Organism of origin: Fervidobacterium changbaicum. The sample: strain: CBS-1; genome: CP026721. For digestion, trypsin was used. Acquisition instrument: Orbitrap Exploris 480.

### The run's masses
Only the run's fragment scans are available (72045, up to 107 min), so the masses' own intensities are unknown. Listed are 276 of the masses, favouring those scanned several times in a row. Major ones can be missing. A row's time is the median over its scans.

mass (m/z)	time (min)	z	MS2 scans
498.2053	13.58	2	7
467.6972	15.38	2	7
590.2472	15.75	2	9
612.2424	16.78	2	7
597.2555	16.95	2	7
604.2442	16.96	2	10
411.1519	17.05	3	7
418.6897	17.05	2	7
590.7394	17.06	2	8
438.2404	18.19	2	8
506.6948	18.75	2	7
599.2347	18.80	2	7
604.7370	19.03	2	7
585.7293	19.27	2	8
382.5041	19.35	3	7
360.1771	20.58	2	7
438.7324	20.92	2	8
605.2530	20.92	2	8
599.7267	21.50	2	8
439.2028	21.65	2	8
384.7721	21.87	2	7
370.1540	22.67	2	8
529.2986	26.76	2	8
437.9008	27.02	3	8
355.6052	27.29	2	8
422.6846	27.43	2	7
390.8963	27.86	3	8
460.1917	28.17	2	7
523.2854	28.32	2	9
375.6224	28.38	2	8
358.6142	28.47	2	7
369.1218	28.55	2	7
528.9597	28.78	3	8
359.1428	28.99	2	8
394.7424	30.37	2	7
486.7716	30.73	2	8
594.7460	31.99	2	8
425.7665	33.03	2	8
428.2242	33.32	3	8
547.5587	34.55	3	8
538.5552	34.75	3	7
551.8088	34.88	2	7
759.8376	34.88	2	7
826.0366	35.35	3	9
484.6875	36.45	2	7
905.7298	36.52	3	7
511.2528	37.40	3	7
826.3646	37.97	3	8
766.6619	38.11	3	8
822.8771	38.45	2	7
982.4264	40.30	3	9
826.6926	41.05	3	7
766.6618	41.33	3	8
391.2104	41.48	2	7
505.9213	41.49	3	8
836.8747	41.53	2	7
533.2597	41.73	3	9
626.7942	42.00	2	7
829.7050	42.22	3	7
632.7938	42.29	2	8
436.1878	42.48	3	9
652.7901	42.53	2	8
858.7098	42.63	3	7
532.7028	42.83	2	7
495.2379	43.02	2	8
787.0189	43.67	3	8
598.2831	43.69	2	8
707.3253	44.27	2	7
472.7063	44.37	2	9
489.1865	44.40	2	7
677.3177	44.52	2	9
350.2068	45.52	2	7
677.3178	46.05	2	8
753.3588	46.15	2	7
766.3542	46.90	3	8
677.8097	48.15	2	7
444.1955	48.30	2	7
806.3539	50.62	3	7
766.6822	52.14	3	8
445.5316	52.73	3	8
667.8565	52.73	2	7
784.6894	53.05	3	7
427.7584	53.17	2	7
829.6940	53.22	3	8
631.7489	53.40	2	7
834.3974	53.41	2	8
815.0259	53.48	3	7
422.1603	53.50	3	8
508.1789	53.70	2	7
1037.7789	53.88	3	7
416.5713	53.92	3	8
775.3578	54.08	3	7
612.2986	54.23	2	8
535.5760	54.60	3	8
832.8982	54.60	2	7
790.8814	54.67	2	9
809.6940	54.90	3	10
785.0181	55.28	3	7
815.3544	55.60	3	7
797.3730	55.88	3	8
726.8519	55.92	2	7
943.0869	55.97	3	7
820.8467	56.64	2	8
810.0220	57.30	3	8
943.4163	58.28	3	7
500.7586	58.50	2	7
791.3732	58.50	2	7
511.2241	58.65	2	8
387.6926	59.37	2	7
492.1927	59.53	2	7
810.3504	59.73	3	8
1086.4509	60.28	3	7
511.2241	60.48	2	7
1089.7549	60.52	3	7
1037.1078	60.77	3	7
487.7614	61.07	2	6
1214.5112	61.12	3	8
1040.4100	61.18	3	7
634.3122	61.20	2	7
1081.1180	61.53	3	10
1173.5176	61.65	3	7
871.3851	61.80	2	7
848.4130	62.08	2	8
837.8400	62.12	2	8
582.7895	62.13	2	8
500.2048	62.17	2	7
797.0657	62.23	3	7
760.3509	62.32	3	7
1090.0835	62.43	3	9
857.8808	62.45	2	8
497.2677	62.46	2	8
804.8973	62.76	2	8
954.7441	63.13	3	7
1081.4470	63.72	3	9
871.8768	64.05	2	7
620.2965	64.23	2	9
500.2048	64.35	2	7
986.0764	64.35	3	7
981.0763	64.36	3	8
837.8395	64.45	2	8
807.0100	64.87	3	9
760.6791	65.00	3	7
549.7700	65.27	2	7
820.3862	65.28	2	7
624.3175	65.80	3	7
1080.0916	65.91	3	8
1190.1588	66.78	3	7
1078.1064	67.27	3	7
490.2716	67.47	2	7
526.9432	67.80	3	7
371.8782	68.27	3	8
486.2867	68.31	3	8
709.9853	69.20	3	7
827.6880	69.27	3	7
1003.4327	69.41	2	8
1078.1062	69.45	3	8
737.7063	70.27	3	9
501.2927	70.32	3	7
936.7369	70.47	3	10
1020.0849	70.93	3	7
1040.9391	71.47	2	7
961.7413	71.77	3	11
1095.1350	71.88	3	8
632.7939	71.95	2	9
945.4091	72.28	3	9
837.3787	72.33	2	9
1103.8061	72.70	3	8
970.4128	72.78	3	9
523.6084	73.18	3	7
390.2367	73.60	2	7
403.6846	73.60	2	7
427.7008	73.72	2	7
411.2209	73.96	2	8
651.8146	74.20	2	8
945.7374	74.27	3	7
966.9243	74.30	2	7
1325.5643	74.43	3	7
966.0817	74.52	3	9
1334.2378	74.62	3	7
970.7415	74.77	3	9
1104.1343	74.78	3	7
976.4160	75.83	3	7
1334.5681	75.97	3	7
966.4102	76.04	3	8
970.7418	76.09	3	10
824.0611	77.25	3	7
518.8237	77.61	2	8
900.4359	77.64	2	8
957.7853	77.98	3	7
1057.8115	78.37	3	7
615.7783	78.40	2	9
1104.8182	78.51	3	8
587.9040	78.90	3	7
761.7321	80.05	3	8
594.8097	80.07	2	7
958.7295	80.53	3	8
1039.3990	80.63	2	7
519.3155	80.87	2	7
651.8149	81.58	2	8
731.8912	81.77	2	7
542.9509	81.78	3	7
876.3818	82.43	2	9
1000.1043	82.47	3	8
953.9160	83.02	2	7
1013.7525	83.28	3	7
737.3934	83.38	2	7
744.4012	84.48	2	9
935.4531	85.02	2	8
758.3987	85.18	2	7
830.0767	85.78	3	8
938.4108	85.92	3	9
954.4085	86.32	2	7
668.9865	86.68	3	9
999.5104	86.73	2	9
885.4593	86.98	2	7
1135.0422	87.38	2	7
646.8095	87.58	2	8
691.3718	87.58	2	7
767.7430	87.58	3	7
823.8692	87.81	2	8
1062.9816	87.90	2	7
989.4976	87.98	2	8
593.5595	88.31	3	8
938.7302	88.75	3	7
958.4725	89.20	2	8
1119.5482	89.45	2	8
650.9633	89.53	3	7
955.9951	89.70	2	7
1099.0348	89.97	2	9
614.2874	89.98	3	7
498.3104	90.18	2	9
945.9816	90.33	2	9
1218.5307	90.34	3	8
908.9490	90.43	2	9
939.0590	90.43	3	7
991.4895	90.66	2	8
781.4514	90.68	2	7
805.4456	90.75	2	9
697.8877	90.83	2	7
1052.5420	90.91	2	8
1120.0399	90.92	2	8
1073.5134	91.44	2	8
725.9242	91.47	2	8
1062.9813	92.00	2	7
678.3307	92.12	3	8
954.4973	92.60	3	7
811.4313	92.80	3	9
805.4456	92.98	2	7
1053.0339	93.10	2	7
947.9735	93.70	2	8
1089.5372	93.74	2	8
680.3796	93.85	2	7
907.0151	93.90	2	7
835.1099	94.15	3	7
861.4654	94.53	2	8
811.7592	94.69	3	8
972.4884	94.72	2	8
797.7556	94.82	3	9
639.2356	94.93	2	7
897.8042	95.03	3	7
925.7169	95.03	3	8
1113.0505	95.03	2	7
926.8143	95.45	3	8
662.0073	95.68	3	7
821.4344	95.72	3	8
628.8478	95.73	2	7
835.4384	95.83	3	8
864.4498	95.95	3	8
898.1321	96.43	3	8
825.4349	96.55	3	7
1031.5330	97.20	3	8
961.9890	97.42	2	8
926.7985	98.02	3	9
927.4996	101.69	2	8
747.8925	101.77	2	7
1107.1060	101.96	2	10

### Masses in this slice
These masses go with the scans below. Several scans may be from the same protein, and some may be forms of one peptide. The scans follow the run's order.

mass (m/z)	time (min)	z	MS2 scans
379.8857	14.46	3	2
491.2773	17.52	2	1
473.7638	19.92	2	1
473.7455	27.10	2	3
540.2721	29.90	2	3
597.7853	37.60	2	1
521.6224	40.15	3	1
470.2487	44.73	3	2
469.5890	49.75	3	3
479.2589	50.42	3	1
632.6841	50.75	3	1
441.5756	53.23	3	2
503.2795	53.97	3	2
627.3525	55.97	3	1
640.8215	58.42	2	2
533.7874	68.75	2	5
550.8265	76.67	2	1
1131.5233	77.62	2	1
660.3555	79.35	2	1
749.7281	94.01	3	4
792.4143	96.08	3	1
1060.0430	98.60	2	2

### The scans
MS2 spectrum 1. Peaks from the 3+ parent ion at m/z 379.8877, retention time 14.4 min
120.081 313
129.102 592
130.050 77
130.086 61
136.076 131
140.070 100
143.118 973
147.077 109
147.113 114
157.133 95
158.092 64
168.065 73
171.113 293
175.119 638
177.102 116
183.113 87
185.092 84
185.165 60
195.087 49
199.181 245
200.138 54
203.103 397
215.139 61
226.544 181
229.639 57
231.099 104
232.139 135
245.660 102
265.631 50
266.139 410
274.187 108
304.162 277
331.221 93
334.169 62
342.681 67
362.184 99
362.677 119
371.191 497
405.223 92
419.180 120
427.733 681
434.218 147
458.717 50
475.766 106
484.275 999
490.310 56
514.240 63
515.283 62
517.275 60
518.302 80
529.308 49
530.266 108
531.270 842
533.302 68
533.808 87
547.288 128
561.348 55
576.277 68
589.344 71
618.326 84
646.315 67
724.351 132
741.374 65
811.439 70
Rank 1: AVIIGHSERR (prob. 0.99)
Protein: Triosephosphate isomerase (tpiA, A0ABX5QTV0)
Matched peaks: a2 at 143.118; y1-NH3 at 158.092; b2 at 171.113; y1 at 175.119; int(GH) at 195.087; y2 at 331.221; y5-NH3²⁺ at 334.169; y5²⁺ at 342.681; y6-H2O²⁺ at 362.184; y6-NH3²⁺ at 362.677; y6²⁺ at 371.191; y7²⁺ at 427.733; y8-NH3²⁺ at 475.766; y8²⁺ at 484.275; y4-NH3 at 530.266; y9²⁺ at 533.808; y6-NH3 at 724.351; y6 at 741.374

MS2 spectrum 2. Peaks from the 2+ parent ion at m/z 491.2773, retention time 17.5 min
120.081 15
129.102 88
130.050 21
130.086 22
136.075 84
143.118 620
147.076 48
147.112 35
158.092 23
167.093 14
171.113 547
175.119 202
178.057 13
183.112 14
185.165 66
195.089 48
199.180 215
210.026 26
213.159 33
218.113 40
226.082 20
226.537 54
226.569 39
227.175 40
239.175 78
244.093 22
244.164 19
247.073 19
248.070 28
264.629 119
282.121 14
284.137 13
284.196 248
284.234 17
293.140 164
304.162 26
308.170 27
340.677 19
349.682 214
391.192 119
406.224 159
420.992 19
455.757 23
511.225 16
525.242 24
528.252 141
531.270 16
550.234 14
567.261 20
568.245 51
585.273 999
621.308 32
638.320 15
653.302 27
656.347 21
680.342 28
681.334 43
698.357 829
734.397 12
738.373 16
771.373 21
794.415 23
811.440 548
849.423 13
Compared with scan 1, the neutral mass is about 156.10 Da lighter. Shared peaks include scan 1's b2 and y1. Moved by the same mass, divided by the ion's charge: scan 1's y5²⁺ to 264.629 (y4²⁺ here), y6 to 585.273 (y5 here), y6²⁺ to 293.140 (y5²⁺ here), y7²⁺ to 349.682 (y6²⁺ here), y8²⁺ to 406.224 (y7²⁺ here).
Rank 1: AVIIGHSER (prob. 0.99)
Protein: Triosephosphate isomerase (tpiA, A0ABX5QTV0)
Matched peaks: a2 at 143.118; y1-NH3 at 158.092; int(GH-CO) at 167.093; b2 at 171.113; y1 at 175.119; int(VI-CO) at 185.165; int(GH) at 195.089; int(II-CO) at 199.180; int(VI) at 213.159; int(II) at 227.175; y4²⁺ at 264.629; int(GHS) at 282.121; y5-H2O²⁺ at 284.137; b3 at 284.196; y5²⁺ at 293.140; y2 at 304.162; int(IGH) at 308.170; y6-H2O²⁺ at 340.677; y6²⁺ at 349.682; y3 at 391.192; y7²⁺ at 406.224; y8²⁺ at 455.757; y4-NH3 at 511.225; y4 at 528.252; y5-H2O at 567.261; y5-NH3 at 568.245; y5 at 585.273; y6-H2O at 680.342; y6-NH3 at 681.334; y6 at 698.357; y7-NH3 at 794.415; y7 at 811.440

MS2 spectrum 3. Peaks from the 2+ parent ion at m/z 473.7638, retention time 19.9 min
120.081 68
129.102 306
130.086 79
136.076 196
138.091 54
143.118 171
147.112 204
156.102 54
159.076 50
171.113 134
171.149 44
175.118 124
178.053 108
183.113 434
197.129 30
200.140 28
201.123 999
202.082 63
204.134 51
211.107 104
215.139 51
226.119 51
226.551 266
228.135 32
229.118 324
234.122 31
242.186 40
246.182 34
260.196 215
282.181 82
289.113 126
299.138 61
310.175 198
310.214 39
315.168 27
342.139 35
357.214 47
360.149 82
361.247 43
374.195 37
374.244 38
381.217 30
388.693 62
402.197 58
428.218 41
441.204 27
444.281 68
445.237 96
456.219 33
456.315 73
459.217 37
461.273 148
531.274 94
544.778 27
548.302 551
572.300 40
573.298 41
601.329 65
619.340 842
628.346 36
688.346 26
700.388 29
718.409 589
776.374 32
Rank 1: EVVASSNIK (prob. 0.99)
Protein: Triosephosphate isomerase (tpiA, A0ABX5QTV0)
Matched peaks: y1-H2O at 129.102; y1-NH3 at 130.086; int(VA-CO) at 143.118; y1 at 147.112; int(AS) at 159.076; int(VA) at 171.113; int(NI-CO) at 200.140; a2 at 201.123; int(SN) at 202.082; b2-H2O at 211.107; int(NI) at 228.135; b2 at 229.118; y2-H2O at 242.186; y2 at 260.196; int(SSN) at 289.113; y6²⁺ at 310.175; int(SNI) at 315.168; y3-NH3 at 357.214; int(ASSN) at 360.149; y3 at 374.244; b4-H2O at 381.217; int(SSNI) at 402.197; y4 at 461.273; y5-NH3 at 531.274; y5 at 548.302; y6-H2O at 601.329; y6 at 619.340; y7 at 718.409

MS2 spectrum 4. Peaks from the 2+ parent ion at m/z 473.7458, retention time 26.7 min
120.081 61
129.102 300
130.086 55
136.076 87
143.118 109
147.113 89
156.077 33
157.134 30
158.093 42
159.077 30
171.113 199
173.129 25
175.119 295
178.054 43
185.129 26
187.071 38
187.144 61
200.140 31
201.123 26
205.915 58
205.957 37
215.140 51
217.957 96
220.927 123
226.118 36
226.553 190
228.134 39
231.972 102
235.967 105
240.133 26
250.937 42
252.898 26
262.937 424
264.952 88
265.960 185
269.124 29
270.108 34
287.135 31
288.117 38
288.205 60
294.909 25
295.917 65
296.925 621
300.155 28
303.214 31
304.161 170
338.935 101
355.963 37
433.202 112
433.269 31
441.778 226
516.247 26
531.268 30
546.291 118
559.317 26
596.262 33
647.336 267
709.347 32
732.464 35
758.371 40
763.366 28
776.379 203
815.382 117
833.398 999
Rank 1: IGETLEER (prob. 0.99)
Protein: Triosephosphate isomerase (tpiA, A0ABX5QTV0)
Matched peaks: a2 at 143.118; y1-NH3 at 158.093; int(GE-CO) at 159.077; b2 at 171.113; y1 at 175.119; int(GE) at 187.071; int(TL-CO) at 187.144; int(TL) at 215.140; int(GET-H2O) at 270.108; y2-NH3 at 287.135; int(GET) at 288.117; b3 at 300.155; y2 at 304.161; y3 at 433.202; y4 at 546.291; y5 at 647.336; y6-H2O at 758.371; y6 at 776.379; y7-H2O at 815.382; y7 at 833.398

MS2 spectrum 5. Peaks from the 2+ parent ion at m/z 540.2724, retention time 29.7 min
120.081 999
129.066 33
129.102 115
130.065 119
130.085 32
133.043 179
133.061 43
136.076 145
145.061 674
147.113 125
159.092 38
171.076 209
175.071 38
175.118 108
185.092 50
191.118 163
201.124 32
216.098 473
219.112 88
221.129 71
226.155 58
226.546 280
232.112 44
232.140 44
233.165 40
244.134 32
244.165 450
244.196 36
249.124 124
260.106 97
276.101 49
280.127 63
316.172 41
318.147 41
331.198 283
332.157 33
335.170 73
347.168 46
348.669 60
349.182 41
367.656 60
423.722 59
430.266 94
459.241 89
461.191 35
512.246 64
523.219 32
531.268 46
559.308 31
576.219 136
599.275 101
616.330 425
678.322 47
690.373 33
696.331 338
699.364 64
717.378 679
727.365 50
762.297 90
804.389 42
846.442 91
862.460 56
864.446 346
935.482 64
Rank 1: SGAFTGEVSPK (prob. 0.99)
Protein: Triosephosphate isomerase (tpiA, A0ABX5QTV0)
Matched peaks: Imm-F at 120.081; int(GA) at 129.066; y1-H2O at 129.102; y1-NH3 at 130.085; b2 at 145.061; y1 at 147.113; int(SP) at 185.092; int(AF-CO) at 191.118; b3 at 216.098; int(AF) at 219.112; int(FT-CO) at 221.129; y2-H2O at 226.155; y2 at 244.165; int(FT) at 249.124; y3 at 331.198; y8-H2O²⁺ at 423.722; y4 at 430.266; y9-H2O²⁺ at 459.241; precursor-H2O²⁺ at 531.268; y5 at 559.308; y6 at 616.330; y7-H2O at 699.364; y7 at 717.378; y8-H2O at 846.442; y8 at 864.446; y9 at 935.482

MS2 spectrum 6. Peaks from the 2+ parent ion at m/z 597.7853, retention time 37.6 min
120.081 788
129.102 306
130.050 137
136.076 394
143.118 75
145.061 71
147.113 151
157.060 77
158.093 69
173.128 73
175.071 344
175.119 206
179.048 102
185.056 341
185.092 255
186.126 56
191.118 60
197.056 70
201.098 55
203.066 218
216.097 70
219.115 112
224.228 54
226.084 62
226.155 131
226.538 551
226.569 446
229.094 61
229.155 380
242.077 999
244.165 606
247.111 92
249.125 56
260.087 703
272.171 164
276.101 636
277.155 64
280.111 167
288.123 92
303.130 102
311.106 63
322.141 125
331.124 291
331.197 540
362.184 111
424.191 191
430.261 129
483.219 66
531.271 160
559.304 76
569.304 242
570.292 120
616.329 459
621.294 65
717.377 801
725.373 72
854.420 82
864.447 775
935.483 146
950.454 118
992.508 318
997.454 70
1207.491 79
Relative to scan 5, this peptide measures about 115.03 Da heavier. Recurring here: scan 5's y2, y3, y4, y5, y6, y7, y8 and y9. Shifted by that mass: scan 5's b2 to 260.087 (b3 here), b3 to 331.124 (b4 here).
Rank 1: DSGAFTGEVSPK (prob. 0.99)
Protein: Triosephosphate isomerase (tpiA, A0ABX5QTV0)
Matched peaks: Imm-F at 120.081; y1-H2O at 129.102; int(SG) at 145.061; y1 at 147.113; a2 at 175.071; b2-H2O at 185.056; int(SP) at 185.092; b2 at 203.066; int(SGA) at 216.097; y2-H2O at 226.155; b3-H2O at 242.077; y2 at 244.165; int(FT) at 249.125; b3 at 260.087; a4 at 303.130; b4 at 331.124; y3 at 331.197; y4 at 430.261; y11-H2O²⁺ at 531.271; y5 at 559.304; y6 at 616.329; y7 at 717.377; y8 at 864.447; y9 at 935.483; y10 at 992.508

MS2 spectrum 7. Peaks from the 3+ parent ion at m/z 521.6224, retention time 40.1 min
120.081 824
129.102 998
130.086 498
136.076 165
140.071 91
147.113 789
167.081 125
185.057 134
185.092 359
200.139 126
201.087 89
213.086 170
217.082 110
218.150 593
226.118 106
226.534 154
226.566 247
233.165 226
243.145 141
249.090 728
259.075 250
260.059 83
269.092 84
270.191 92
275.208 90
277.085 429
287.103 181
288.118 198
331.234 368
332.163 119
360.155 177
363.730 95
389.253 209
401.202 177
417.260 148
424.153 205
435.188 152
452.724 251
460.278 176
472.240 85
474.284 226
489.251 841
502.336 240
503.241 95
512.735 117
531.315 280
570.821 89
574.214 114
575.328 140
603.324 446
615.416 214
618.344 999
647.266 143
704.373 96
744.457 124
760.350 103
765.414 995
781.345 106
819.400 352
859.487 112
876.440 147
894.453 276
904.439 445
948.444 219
Rank 1: RIFGETDELINKK (prob. 0.99)
Protein: Triosephosphate isomerase (tpiA, A0ABX5QTV0)
Matched peaks: Imm-F at 120.081; y1-H2O at 129.102; y1-NH3 at 130.086; y1 at 147.113; b2 at 270.191; y2 at 275.208; int(GET) at 288.118; y6-H2O²⁺ at 363.730; y3 at 389.253; b7-H2O²⁺ at 401.202; b3 at 417.260; int(FGET) at 435.188; b4 at 474.284; y4 at 502.336; a5 at 575.328; b5 at 603.324; y5 at 615.416; b6 at 704.373; y6 at 744.457; b7 at 819.400; y7 at 859.487; b8 at 948.444
Likely co-fragmented peptide: M[Oxidation]EFSAELAK (2+), giving y2 at 218.150; b2 at 277.085; y3 at 331.234; b3 at 424.153; y4 at 460.278; y5 at 531.315; y6 at 618.344; y7 at 765.414; y8 at 894.453

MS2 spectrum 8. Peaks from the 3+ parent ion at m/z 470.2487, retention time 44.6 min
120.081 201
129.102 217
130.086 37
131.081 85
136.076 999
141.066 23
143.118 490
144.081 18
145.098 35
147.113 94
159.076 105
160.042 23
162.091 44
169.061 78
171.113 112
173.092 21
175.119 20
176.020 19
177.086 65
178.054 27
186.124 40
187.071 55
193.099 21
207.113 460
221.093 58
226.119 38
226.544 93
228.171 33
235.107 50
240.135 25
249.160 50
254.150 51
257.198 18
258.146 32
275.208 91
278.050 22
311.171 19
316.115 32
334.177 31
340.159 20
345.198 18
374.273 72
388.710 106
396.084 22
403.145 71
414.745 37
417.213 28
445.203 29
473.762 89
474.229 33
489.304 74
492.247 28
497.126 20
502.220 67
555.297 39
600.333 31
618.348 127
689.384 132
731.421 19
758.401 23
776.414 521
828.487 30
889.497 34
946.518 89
Rank 1: EGLYGISAEDVKK (prob. 0.99)
Protein: Triosephosphate isomerase (tpiA, A0ABX5QTV0)
Matched peaks: y1-H2O at 129.102; y1-NH3 at 130.086; Imm-Y at 136.076; int(GL-CO) at 143.118; y1 at 147.113; a2 at 159.076; b2-H2O at 169.061; int(GL) at 171.113; b2 at 187.071; int(YG-CO) at 193.099; int(YG) at 221.093; int(VK) at 228.171; int(GIS-H2O) at 240.135; y2-H2O at 257.198; int(GIS) at 258.146; y2 at 275.208; int(AED) at 316.115; int(GLY) at 334.177; y6²⁺ at 345.198; y3 at 374.273; y7²⁺ at 388.710; int(SAED) at 403.145; b4-H2O at 445.203; y9²⁺ at 473.762; y4 at 489.304; y10²⁺ at 555.297; y5-H2O at 600.333; y5 at 618.348; y6 at 689.384; y7-H2O at 758.401; y7 at 776.414; y8 at 889.497; y9 at 946.518

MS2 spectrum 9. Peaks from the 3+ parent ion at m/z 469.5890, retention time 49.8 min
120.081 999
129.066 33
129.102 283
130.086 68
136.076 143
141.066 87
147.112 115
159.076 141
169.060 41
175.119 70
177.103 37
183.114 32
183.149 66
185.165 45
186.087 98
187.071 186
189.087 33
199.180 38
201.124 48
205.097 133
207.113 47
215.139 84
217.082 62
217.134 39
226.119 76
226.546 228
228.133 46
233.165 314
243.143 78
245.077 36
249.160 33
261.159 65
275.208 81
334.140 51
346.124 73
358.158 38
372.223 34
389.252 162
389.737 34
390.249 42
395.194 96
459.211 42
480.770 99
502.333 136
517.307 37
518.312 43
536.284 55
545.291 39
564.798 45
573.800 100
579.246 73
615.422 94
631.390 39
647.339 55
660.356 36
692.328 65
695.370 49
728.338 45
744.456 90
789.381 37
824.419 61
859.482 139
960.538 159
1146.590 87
Relative to scan 7, this peptide measures about 156.10 Da lighter. Shared peaks include that scan's y1, y2, y3, y4, y5, y6 and y7. Moved by the same mass: scan 7's b3 to 261.159 (b2 here).
Rank 1: IFGETDELINKK (prob. 0.99)
Protein: Triosephosphate isomerase (tpiA, A0ABX5QTV0)
Matched peaks: Imm-F at 120.081; y1-H2O at 129.102; y1-NH3 at 130.086; y1 at 147.112; int(GE-CO) at 159.076; int(GE-H2O) at 169.060; int(FG-CO) at 177.103; int(GE) at 187.071; int(TD-CO) at 189.087; int(FG) at 205.097; int(TD) at 217.082; int(IN) at 228.133; a2 at 233.165; int(NK) at 243.143; int(DE) at 245.077; b2 at 261.159; y2 at 275.208; int(FGE) at 334.140; int(ETD) at 346.124; int(DEL) at 358.158; y3-NH3 at 372.223; y3 at 389.252; y8²⁺ at 480.770; y4 at 502.333; y9-H2O²⁺ at 536.284; y9²⁺ at 545.291; y10-H2O²⁺ at 564.798; y10²⁺ at 573.800; y5 at 615.422; y11²⁺ at 647.339; y6 at 744.456; y7 at 859.482; y8 at 960.538; y10 at 1146.590

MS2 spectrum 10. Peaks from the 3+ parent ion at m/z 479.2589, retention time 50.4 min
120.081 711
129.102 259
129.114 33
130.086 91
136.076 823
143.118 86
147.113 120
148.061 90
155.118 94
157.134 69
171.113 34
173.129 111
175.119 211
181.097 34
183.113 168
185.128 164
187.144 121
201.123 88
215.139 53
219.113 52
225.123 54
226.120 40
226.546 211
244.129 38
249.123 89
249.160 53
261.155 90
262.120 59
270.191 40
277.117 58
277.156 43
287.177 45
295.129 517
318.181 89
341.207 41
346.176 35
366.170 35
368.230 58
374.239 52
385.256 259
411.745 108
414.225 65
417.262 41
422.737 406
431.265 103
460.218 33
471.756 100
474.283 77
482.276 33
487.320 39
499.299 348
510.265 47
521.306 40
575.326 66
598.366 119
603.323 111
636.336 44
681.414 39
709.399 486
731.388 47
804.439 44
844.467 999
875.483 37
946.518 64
Rank 1: RIFGETDELINK isolated at M+1 (prob. 0.99)
Protein: Triosephosphate isomerase (tpiA, A0ABX5QTV0)
Matched peaks: Imm-F at 120.081; y1-H2O at 129.102; a1 at 129.114; y1-NH3 at 130.086; y1 at 147.113; y2-NH3 at 244.129; y2 at 261.155; b2 at 270.191; y3 at 374.239; b3 at 417.262; b4 at 474.283; y4 at 487.320; a5 at 575.326; b5 at 603.323; y6 at 731.388

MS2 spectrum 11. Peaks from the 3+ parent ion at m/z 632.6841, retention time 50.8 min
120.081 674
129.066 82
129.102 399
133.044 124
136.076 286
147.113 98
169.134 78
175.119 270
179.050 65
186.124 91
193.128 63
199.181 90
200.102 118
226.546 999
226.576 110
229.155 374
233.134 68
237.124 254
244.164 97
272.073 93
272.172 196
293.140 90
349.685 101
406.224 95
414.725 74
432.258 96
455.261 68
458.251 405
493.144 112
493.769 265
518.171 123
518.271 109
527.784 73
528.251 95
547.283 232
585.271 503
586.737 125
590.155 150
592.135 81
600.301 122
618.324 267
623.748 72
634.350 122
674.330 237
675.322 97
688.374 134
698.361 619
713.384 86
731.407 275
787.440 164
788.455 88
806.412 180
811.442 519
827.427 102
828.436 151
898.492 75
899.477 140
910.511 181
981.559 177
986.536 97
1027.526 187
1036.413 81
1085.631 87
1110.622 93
Against scan 2, this peptide measures about 914.49 Da heavier. Recurring here: scan 2's y1, y4, y5, y5²⁺, y6, y6²⁺, y7 and y7²⁺.
Rank 1: M[Oxidation]LKEIGVQAVIIGHSER (prob. 0.99)
Protein: Triosephosphate isomerase (tpiA, A0ABX5QTV0)
Matched peaks: y1 at 175.119; a2 at 233.134; y5²⁺ at 293.140; y6²⁺ at 349.685; y7²⁺ at 406.224; b8²⁺ at 458.251; b9²⁺ at 493.769; b4 at 518.271; y4 at 528.251; y5 at 585.271; b6 at 688.374; y6 at 698.361; b7 at 787.440; y7 at 811.442; y8 at 910.511; y9 at 981.559; b9 at 986.536

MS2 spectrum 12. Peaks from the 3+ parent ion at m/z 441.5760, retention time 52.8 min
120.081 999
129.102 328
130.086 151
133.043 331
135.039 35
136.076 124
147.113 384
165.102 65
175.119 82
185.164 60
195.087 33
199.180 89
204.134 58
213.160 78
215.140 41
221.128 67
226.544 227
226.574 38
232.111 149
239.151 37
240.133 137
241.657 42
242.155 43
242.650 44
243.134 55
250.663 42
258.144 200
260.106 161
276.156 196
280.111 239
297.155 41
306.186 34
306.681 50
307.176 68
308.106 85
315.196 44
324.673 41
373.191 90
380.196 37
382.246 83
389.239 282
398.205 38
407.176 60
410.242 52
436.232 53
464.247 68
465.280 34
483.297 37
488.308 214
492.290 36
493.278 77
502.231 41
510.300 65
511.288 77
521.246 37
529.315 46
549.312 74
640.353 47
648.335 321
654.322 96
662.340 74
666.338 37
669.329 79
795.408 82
Rank 1: QKGLTFC[Carbamidomethyl]VLEK (prob. 0.99)
Protein: Triosephosphate isomerase (tpiA, A0ABX5QTV0)
Matched peaks: b2-H2O²⁺ at 120.081; y1-H2O at 129.102; y1-NH3 at 130.086; Imm-C(cam) at 133.043; y1 at 147.113; int(VL-CO) at 185.164; int(VL) at 213.160; int(LT) at 215.140; int(C[Carbamidomethyl]V-CO) at 232.111; b2-H2O at 239.151; b2-NH3 at 240.133; int(LE) at 243.134; y2-H2O at 258.144; int(C[Carbamidomethyl]V) at 260.106; y2 at 276.156; int(FC[Carbamidomethyl]-CO) at 280.111; b3-NH3 at 297.155; int(FC[Carbamidomethyl]) at 308.106; y5²⁺ at 324.673; int(C[Carbamidomethyl]VL) at 373.191; y3 at 389.239; y6²⁺ at 398.205; int(FC[Carbamidomethyl]V) at 407.176; b4-NH3 at 410.242; y4 at 488.308; int(C[Carbamidomethyl]VLE) at 502.231; b5-H2O at 510.300; b5-NH3 at 511.288; y5 at 648.335; y6 at 795.408

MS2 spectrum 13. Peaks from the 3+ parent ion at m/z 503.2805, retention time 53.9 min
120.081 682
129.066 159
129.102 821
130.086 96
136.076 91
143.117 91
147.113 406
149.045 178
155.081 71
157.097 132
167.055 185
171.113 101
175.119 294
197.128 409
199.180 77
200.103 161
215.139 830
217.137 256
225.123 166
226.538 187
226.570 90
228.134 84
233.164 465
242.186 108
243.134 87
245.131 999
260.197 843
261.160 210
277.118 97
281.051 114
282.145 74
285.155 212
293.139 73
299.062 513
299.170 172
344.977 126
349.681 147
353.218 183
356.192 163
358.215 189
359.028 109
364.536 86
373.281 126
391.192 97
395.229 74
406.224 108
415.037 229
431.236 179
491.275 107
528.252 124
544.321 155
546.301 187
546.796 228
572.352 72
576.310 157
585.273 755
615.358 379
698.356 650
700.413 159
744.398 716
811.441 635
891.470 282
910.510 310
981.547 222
Relative to scan 2, the neutral mass is about 526.28 Da heavier. Recurring here: that scan's y3, y4, y5, y5²⁺, y6, y6²⁺, y7 and y7²⁺.
Rank 1: EIGVQAVIIGHSER (prob. 0.99)
Protein: Triosephosphate isomerase (tpiA, A0ABX5QTV0)
Matched peaks: y1 at 175.119; a2 at 215.139; b2-H2O at 225.123; b2 at 243.134; b3-H2O at 282.145; int(GVQ) at 285.155; y5²⁺ at 293.139; int(VQA) at 299.170; y6²⁺ at 349.681; int(GVQA) at 356.192; y3 at 391.192; y7²⁺ at 406.224; y9²⁺ at 491.275; y4 at 528.252; y10-H2O²⁺ at 546.301; y10-NH3²⁺ at 546.796; y5 at 585.273; y6 at 698.356; y7 at 811.441; y8 at 910.510; y9 at 981.547

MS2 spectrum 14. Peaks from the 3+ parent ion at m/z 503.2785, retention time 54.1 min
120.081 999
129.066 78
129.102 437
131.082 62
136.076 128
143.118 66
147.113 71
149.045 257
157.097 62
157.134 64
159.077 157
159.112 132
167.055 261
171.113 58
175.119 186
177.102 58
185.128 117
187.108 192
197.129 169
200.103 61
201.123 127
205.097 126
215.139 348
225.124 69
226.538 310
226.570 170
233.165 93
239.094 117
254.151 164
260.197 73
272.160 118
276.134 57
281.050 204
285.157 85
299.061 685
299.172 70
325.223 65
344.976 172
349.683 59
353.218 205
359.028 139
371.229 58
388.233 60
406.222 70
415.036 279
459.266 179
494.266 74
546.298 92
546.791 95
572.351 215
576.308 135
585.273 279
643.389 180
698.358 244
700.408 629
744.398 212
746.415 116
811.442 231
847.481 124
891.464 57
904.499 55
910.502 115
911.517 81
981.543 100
Same precursor as scan 13 and at about the same time. Shared peaks include that scan's y1, y5, y6, y6²⁺, y7, y7²⁺, y8 and y9.
Rank 1: EIGVQAVIIGHSER (prob. 0.90)
Protein: Triosephosphate isomerase (tpiA, A0ABX5QTV0)
Matched peaks: y1 at 175.119; a2 at 215.139; b2-H2O at 225.124; a3 at 272.160; y6²⁺ at 349.683; y7²⁺ at 406.222; y10-H2O²⁺ at 546.298; y10-NH3²⁺ at 546.791; y5 at 585.273; y6 at 698.358; y7 at 811.442; y8 at 910.502; y9 at 981.543

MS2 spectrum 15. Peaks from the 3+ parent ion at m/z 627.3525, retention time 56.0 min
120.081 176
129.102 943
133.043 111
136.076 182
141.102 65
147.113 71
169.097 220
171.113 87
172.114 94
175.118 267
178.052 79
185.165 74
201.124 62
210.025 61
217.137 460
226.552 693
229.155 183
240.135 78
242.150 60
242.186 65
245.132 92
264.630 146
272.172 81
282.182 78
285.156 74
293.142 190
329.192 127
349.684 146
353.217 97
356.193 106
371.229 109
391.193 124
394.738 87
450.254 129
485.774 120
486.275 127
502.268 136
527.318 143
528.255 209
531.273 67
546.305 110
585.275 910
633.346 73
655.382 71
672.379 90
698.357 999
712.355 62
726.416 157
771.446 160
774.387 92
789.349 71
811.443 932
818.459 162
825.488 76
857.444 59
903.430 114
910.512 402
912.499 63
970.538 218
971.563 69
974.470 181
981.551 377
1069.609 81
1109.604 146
Compared with scan 11, this peptide measures about 15.99 Da lighter. The peaks in common include scan 11's y4, y5, y5²⁺, y6, y6²⁺, y7, y8 and y9. Moved by the same mass, divided by the ion's charge: scan 11's b4 to 502.268, b6 to 672.379, b7 to 771.446, b8²⁺ to 450.254, b9 to 970.538.
Rank 1: MLKEIGVQAVIIGHSER (prob. 0.99)
Protein: Triosephosphate isomerase (tpiA, A0ABX5QTV0)
Matched peaks: int(IG) at 171.113; y1 at 175.118; a2 at 217.137; int(LK) at 242.186; b2 at 245.132; y4²⁺ at 264.630; int(GVQ) at 285.156; y5²⁺ at 293.142; y6²⁺ at 349.684; int(LKE-H2O) at 353.217; int(GVQA) at 356.193; int(LKE) at 371.229; y3 at 391.193; b8²⁺ at 450.254; b9²⁺ at 485.774; b9²⁺+i at 486.275; b4 at 502.268; y4 at 528.255; y10-H2O²⁺ at 546.305; y5 at 585.275; y12²⁺ at 633.346; b6 at 672.379; y6 at 698.357; b7 at 771.446; y7 at 811.443; y15²⁺ at 818.459; y8 at 910.512; b9 at 970.538; y9 at 981.551; b10 at 1069.609; y10 at 1109.604

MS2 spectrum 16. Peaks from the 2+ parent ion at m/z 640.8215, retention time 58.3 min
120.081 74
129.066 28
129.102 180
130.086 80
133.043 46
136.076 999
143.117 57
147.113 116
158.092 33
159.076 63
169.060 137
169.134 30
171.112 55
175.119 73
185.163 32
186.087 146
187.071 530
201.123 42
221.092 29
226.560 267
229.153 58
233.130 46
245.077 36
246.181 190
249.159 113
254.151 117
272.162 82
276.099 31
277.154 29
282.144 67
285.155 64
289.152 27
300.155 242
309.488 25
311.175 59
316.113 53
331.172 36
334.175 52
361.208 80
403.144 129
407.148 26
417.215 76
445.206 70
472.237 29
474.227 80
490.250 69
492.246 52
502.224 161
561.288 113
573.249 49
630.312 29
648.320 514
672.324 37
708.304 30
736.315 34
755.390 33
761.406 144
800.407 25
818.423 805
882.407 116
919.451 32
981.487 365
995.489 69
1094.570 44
Compared with scan 8, this peptide measures about 128.10 Da lighter. Shared peaks include scan 8's b2 and y1. Moved by the same mass: that scan's y3 to 246.181 (y2 here), y4 to 361.208 (y3 here), y5 to 490.250 (y4 here), y6 to 561.288 (y5 here), y7 to 648.320 (y6 here).
Rank 1: EGLYGISAEDVK (prob. 0.99)
Protein: Triosephosphate isomerase (tpiA, A0ABX5QTV0)
Matched peaks: y1-H2O at 129.102; y1-NH3 at 130.086; Imm-Y at 136.076; int(GL-CO) at 143.117; y1 at 147.113; a2 at 159.076; b2-H2O at 169.060; int(GL) at 171.112; b2 at 187.071; int(IS) at 201.123; int(YG) at 221.092; y2-NH3 at 229.153; int(ED) at 245.077; y2 at 246.181; int(LY-CO) at 249.159; a3 at 272.162; int(LY) at 277.154; b3-H2O at 282.144; b3 at 300.155; int(AED) at 316.113; int(GLY) at 334.175; y3 at 361.208; int(SAED) at 403.144; b4-H2O at 445.206; y4-H2O at 472.237; y4 at 490.250; y5 at 561.288; y6-H2O at 630.312; y6 at 648.320; y7 at 761.406; y8-H2O at 800.407; y8 at 818.423; y9 at 981.487; y10 at 1094.570

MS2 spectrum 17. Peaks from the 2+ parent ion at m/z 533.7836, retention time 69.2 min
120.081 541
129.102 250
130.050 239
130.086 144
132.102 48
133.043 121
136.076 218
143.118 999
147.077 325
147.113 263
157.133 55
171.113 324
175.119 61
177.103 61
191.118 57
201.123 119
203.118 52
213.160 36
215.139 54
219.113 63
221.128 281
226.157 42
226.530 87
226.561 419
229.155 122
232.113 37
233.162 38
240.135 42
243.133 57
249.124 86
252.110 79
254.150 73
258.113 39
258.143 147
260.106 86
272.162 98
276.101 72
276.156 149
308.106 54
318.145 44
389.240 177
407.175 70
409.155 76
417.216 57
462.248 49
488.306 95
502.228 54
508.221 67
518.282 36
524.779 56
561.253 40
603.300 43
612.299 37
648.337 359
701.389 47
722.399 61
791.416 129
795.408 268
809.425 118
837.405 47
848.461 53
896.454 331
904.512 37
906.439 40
Relative to scan 12, the neutral mass is about 256.15 Da lighter. The peaks in common include scan 12's y1, y2, y3, y4, y5 and y6.
Rank 1: GLTFC[Carbamidomethyl]VLEK (prob. 0.99)
Protein: Triosephosphate isomerase (tpiA, A0ABX5QTV0)
Matched peaks: Imm-F at 120.081; y1-H2O at 129.102; y1-NH3 at 130.086; Imm-C(cam) at 133.043; a2 at 143.118; y1 at 147.113; b2 at 171.113; int(VL) at 213.160; int(LT) at 215.139; int(TF-CO) at 221.128; int(C[Carbamidomethyl]V-CO) at 232.113; int(LE) at 243.133; int(TF) at 249.124; b3-H2O at 254.150; y2-H2O at 258.143; int(C[Carbamidomethyl]V) at 260.106; b3 at 272.162; y2 at 276.156; int(FC[Carbamidomethyl]) at 308.106; y3 at 389.240; int(FC[Carbamidomethyl]V) at 407.175; int(TFC[Carbamidomethyl]) at 409.155; y4 at 488.306; int(TFC[Carbamidomethyl]V) at 508.221; precursor-H2O²⁺ at 524.779; b5-H2O at 561.253; y5 at 648.337; b7 at 791.416; y6 at 795.408; y7 at 896.454

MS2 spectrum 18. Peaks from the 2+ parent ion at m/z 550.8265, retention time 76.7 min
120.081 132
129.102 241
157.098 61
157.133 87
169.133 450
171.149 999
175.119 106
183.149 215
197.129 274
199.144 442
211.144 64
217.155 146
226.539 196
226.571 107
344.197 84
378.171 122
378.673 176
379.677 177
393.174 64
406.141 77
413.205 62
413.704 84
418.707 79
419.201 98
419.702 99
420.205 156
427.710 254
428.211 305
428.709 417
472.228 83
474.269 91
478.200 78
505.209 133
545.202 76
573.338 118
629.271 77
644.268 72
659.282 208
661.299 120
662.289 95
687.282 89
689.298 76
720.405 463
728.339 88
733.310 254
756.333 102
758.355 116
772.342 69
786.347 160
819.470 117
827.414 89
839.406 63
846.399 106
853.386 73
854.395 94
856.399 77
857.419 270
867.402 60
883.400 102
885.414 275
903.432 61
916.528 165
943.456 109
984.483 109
Rank 1: IAPVFVALDR (prob. 0.90)
Protein: Triosephosphate isomerase (tpiA, A0ABX5QTV0)
Matched peaks: Imm-F at 120.081; a2 at 157.133; y1 at 175.119; y4 at 474.269; y5 at 573.338; y6 at 720.405; y7 at 819.470; y8 at 916.528

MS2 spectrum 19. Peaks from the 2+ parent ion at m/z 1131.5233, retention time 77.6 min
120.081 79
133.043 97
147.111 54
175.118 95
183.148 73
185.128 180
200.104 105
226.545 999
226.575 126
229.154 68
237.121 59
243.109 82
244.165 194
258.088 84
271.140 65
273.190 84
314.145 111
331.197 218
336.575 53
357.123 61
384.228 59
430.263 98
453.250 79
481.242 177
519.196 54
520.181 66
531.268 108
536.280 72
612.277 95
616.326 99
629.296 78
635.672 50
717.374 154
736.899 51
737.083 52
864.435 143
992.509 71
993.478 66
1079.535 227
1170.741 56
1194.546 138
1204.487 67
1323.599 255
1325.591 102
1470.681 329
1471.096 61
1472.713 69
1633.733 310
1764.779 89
Compared with scan 6, this peptide measures about 1067.48 Da heavier. The peaks in common include that scan's y1, y2, y3, y4, y6, y7, y8 and y10.
Rank 1: LAAQNMYFEDSGAFTGEVSPK (prob. 0.99)
Protein: Triosephosphate isomerase (tpiA, A0ABX5QTV0)
Matched peaks: Imm-F at 120.081; y1 at 147.111; b2 at 185.128; int(AQ) at 200.104; int(QN) at 243.109; y2 at 244.165; int(AAQ) at 271.140; int(AQN) at 314.145; y3 at 331.197; b4 at 384.228; y4 at 430.263; b5-NH3 at 481.242; y11-H2O²⁺ at 531.268; b6-NH3 at 612.277; y6 at 616.326; b6 at 629.296; y7 at 717.374; y8 at 864.435; y10 at 992.509; y11 at 1079.535; y12 at 1194.546; y13 at 1323.599; y14 at 1470.681; y15 at 1633.733; y16 at 1764.779

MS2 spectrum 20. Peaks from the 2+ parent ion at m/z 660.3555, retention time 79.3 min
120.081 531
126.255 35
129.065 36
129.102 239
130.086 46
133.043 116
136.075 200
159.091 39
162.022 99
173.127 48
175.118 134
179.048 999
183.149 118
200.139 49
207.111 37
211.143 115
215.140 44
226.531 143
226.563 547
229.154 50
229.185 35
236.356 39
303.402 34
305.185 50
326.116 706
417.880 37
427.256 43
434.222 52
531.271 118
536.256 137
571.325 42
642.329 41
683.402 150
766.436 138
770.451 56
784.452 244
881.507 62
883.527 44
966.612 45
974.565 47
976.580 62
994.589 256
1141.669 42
Rank 1: KALAEGLTPIFC[Carbamidomethyl] (prob. 0.99)
Protein: Triosephosphate isomerase (tpiA, A0ABX5QTV0)
Matched peaks: Imm-F at 120.081; Imm-C(cam) at 133.043; y1 at 179.048; int(PI-CO) at 183.149; b2 at 200.139; int(PI) at 211.143; int(LT) at 215.140; y2 at 326.116; y4 at 536.256; b11²⁺ at 571.325; b7 at 683.402; b8-H2O at 766.436; b8 at 784.452; b9 at 881.507; b10-H2O at 976.580; b10 at 994.589; b11 at 1141.669

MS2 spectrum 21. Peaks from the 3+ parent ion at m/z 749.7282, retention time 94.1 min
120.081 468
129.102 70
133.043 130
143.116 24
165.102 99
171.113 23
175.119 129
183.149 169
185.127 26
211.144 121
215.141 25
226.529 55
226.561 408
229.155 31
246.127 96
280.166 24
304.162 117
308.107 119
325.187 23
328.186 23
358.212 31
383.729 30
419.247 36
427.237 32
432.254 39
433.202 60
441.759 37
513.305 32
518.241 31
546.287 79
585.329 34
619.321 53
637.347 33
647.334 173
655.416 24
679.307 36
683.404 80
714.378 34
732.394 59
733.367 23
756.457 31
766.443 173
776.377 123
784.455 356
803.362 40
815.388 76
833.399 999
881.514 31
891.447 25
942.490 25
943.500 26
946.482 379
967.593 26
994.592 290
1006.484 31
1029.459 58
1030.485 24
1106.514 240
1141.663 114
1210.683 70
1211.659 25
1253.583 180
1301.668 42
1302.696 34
Compared with scan 20, the neutral mass is about 927.47 Da heavier. The peaks in common include that scan's b7, b8, b9, b10 and b11. Moved by the same mass: that scan's y1 to 1106.514 (y9 here), y2 to 1253.583 (y10 here).
Rank 1: KALAEGLTPIFC[Carbamidomethyl]IGETLEER (prob. 0.99)
Protein: Triosephosphate isomerase (tpiA, A0ABX5QTV0)
Matched peaks: Imm-F at 120.081; Imm-C(cam) at 133.043; int(GL-CO) at 143.116; int(GL) at 171.113; y1 at 175.119; int(PI-CO) at 183.149; int(AL) at 185.127; int(PI) at 211.144; y2 at 304.162; int(FC[Carbamidomethyl]) at 308.107; int(PIF) at 358.212; b8-H2O²⁺ at 383.729; b9-H2O²⁺ at 432.254; y3 at 433.202; b5 at 513.305; int(PIFC[Carbamidomethyl]) at 518.241; y4 at 546.287; y5 at 647.334; a7 at 655.416; b7 at 683.404; a8 at 756.457; b8-H2O at 766.443; y6 at 776.377; b8 at 784.455; y7-H2O at 815.388; y7 at 833.399; b9 at 881.514; y8 at 946.482; b10 at 994.592; y9 at 1106.514; b11 at 1141.663; y10 at 1253.583

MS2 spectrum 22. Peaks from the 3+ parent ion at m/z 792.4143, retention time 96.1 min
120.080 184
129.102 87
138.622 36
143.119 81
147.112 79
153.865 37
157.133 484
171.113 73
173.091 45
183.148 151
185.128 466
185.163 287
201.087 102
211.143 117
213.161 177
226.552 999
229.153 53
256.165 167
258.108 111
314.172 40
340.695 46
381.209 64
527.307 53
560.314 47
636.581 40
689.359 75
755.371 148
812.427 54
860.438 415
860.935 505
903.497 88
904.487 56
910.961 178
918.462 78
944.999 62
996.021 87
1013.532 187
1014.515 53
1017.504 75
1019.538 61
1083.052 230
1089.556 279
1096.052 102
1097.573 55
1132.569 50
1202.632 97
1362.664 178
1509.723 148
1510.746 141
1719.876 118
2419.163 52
Rank 1: ALAEGLTPIFC[Carbamidomethyl]IGETLEERQK (prob. 0.99)
Protein: Triosephosphate isomerase (tpiA, A0ABX5QTV0)
Matched peaks: Imm-F at 120.080; y1-H2O at 129.102; int(GL-CO) at 143.119; y1 at 147.112; a2 at 157.133; int(GL) at 171.113; int(AE-CO) at 173.091; int(PI-CO) at 183.148; b2 at 185.128; int(AE) at 201.087; int(PI) at 211.143; b3 at 256.165; int(AEG) at 258.108; int(LAE) at 314.172; y4 at 560.314; y5 at 689.359; y12²⁺ at 755.371; y14²⁺ at 860.438; y14²⁺+i at 860.935; y7 at 903.497; y15²⁺ at 910.961; y17²⁺ at 996.021; y8-H2O at 1014.515; y9 at 1089.556; y19²⁺ at 1096.052; y10 at 1202.632; y11 at 1362.664; y12 at 1509.723; y14 at 1719.876

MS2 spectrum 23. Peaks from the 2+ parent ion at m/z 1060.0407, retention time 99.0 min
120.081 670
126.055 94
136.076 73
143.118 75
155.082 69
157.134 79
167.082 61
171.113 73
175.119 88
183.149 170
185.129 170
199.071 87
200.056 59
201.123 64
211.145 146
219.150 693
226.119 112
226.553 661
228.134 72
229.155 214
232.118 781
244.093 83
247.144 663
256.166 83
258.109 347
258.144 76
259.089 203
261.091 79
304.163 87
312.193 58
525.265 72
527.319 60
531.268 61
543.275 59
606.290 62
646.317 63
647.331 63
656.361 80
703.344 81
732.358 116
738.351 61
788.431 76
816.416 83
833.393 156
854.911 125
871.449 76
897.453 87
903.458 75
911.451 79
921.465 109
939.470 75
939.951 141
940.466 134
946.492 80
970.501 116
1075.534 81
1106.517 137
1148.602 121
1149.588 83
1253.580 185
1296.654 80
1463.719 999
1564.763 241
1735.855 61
Against scan 21, the neutral mass is about 128.10 Da lighter. Shared peaks include scan 21's y1, y2, y5, y7, y8, y9 and y10. Shifted by that mass: scan 21's b8 to 656.361 (b7 here).
Rank 1: ALAEGLTPIFC[Carbamidomethyl]IGETLEER (prob. 0.99)
Protein: Triosephosphate isomerase (tpiA, A0ABX5QTV0)
Matched peaks: Imm-F at 120.081; a2 at 157.134; y1 at 175.119; b2 at 185.129; b3 at 256.166; int(AEG) at 258.109; y2 at 304.163; int(LTP) at 312.193; y5 at 647.331; b7 at 656.361; y12²⁺ at 732.358; y7 at 833.393; y8 at 946.492; y9 at 1106.517; y10 at 1253.580; y12 at 1463.719; y13 at 1564.763

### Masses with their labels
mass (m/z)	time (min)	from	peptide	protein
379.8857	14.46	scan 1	AVIIGHSERR	tpiA
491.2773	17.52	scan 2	AVIIGHSER	tpiA
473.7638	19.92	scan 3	EVVASSNIK	tpiA
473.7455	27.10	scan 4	IGETLEER	tpiA
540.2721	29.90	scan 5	SGAFTGEVSPK	tpiA
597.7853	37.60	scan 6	DSGAFTGEVSPK	tpiA
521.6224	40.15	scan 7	RIFGETDELINKK	tpiA
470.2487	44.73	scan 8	EGLYGISAEDVKK	tpiA
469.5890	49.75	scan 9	IFGETDELINKK	tpiA
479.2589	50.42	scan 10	RIFGETDELINK isolated at M+1	tpiA
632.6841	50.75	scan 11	M[Oxidation]LKEIGVQAVIIGHSER	tpiA
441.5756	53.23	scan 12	QKGLTFC[Carbamidomethyl]VLEK	tpiA
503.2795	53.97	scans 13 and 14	EIGVQAVIIGHSER	tpiA
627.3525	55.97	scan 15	MLKEIGVQAVIIGHSER	tpiA
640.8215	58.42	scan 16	EGLYGISAEDVK	tpiA
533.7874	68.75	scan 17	GLTFC[Carbamidomethyl]VLEK	tpiA
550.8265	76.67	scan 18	IAPVFVALDR	tpiA
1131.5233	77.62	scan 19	LAAQNMYFEDSGAFTGEVSPK	tpiA
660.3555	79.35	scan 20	KALAEGLTPIFC[Carbamidomethyl]	tpiA
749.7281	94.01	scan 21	KALAEGLTPIFC[Carbamidomethyl]IGETLEER	tpiA
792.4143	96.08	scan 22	ALAEGLTPIFC[Carbamidomethyl]IGETLEERQK	tpiA
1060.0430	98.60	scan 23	ALAEGLTPIFC[Carbamidomethyl]IGETLEER	tpiA

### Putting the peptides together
- Scans 1, 2, 3, 4, 5, 6, 7, 8, 9, 10, 11, 12, 13, 14, 15, 16, 17, 18, 19, 20, 21, 22 and 23: 21 peptides of Triosephosphate isomerase (tpiA, A0ABX5QTV0). These scans cover residues 29-38, 41-101, 104-134 and 138-150 of its 243 residues.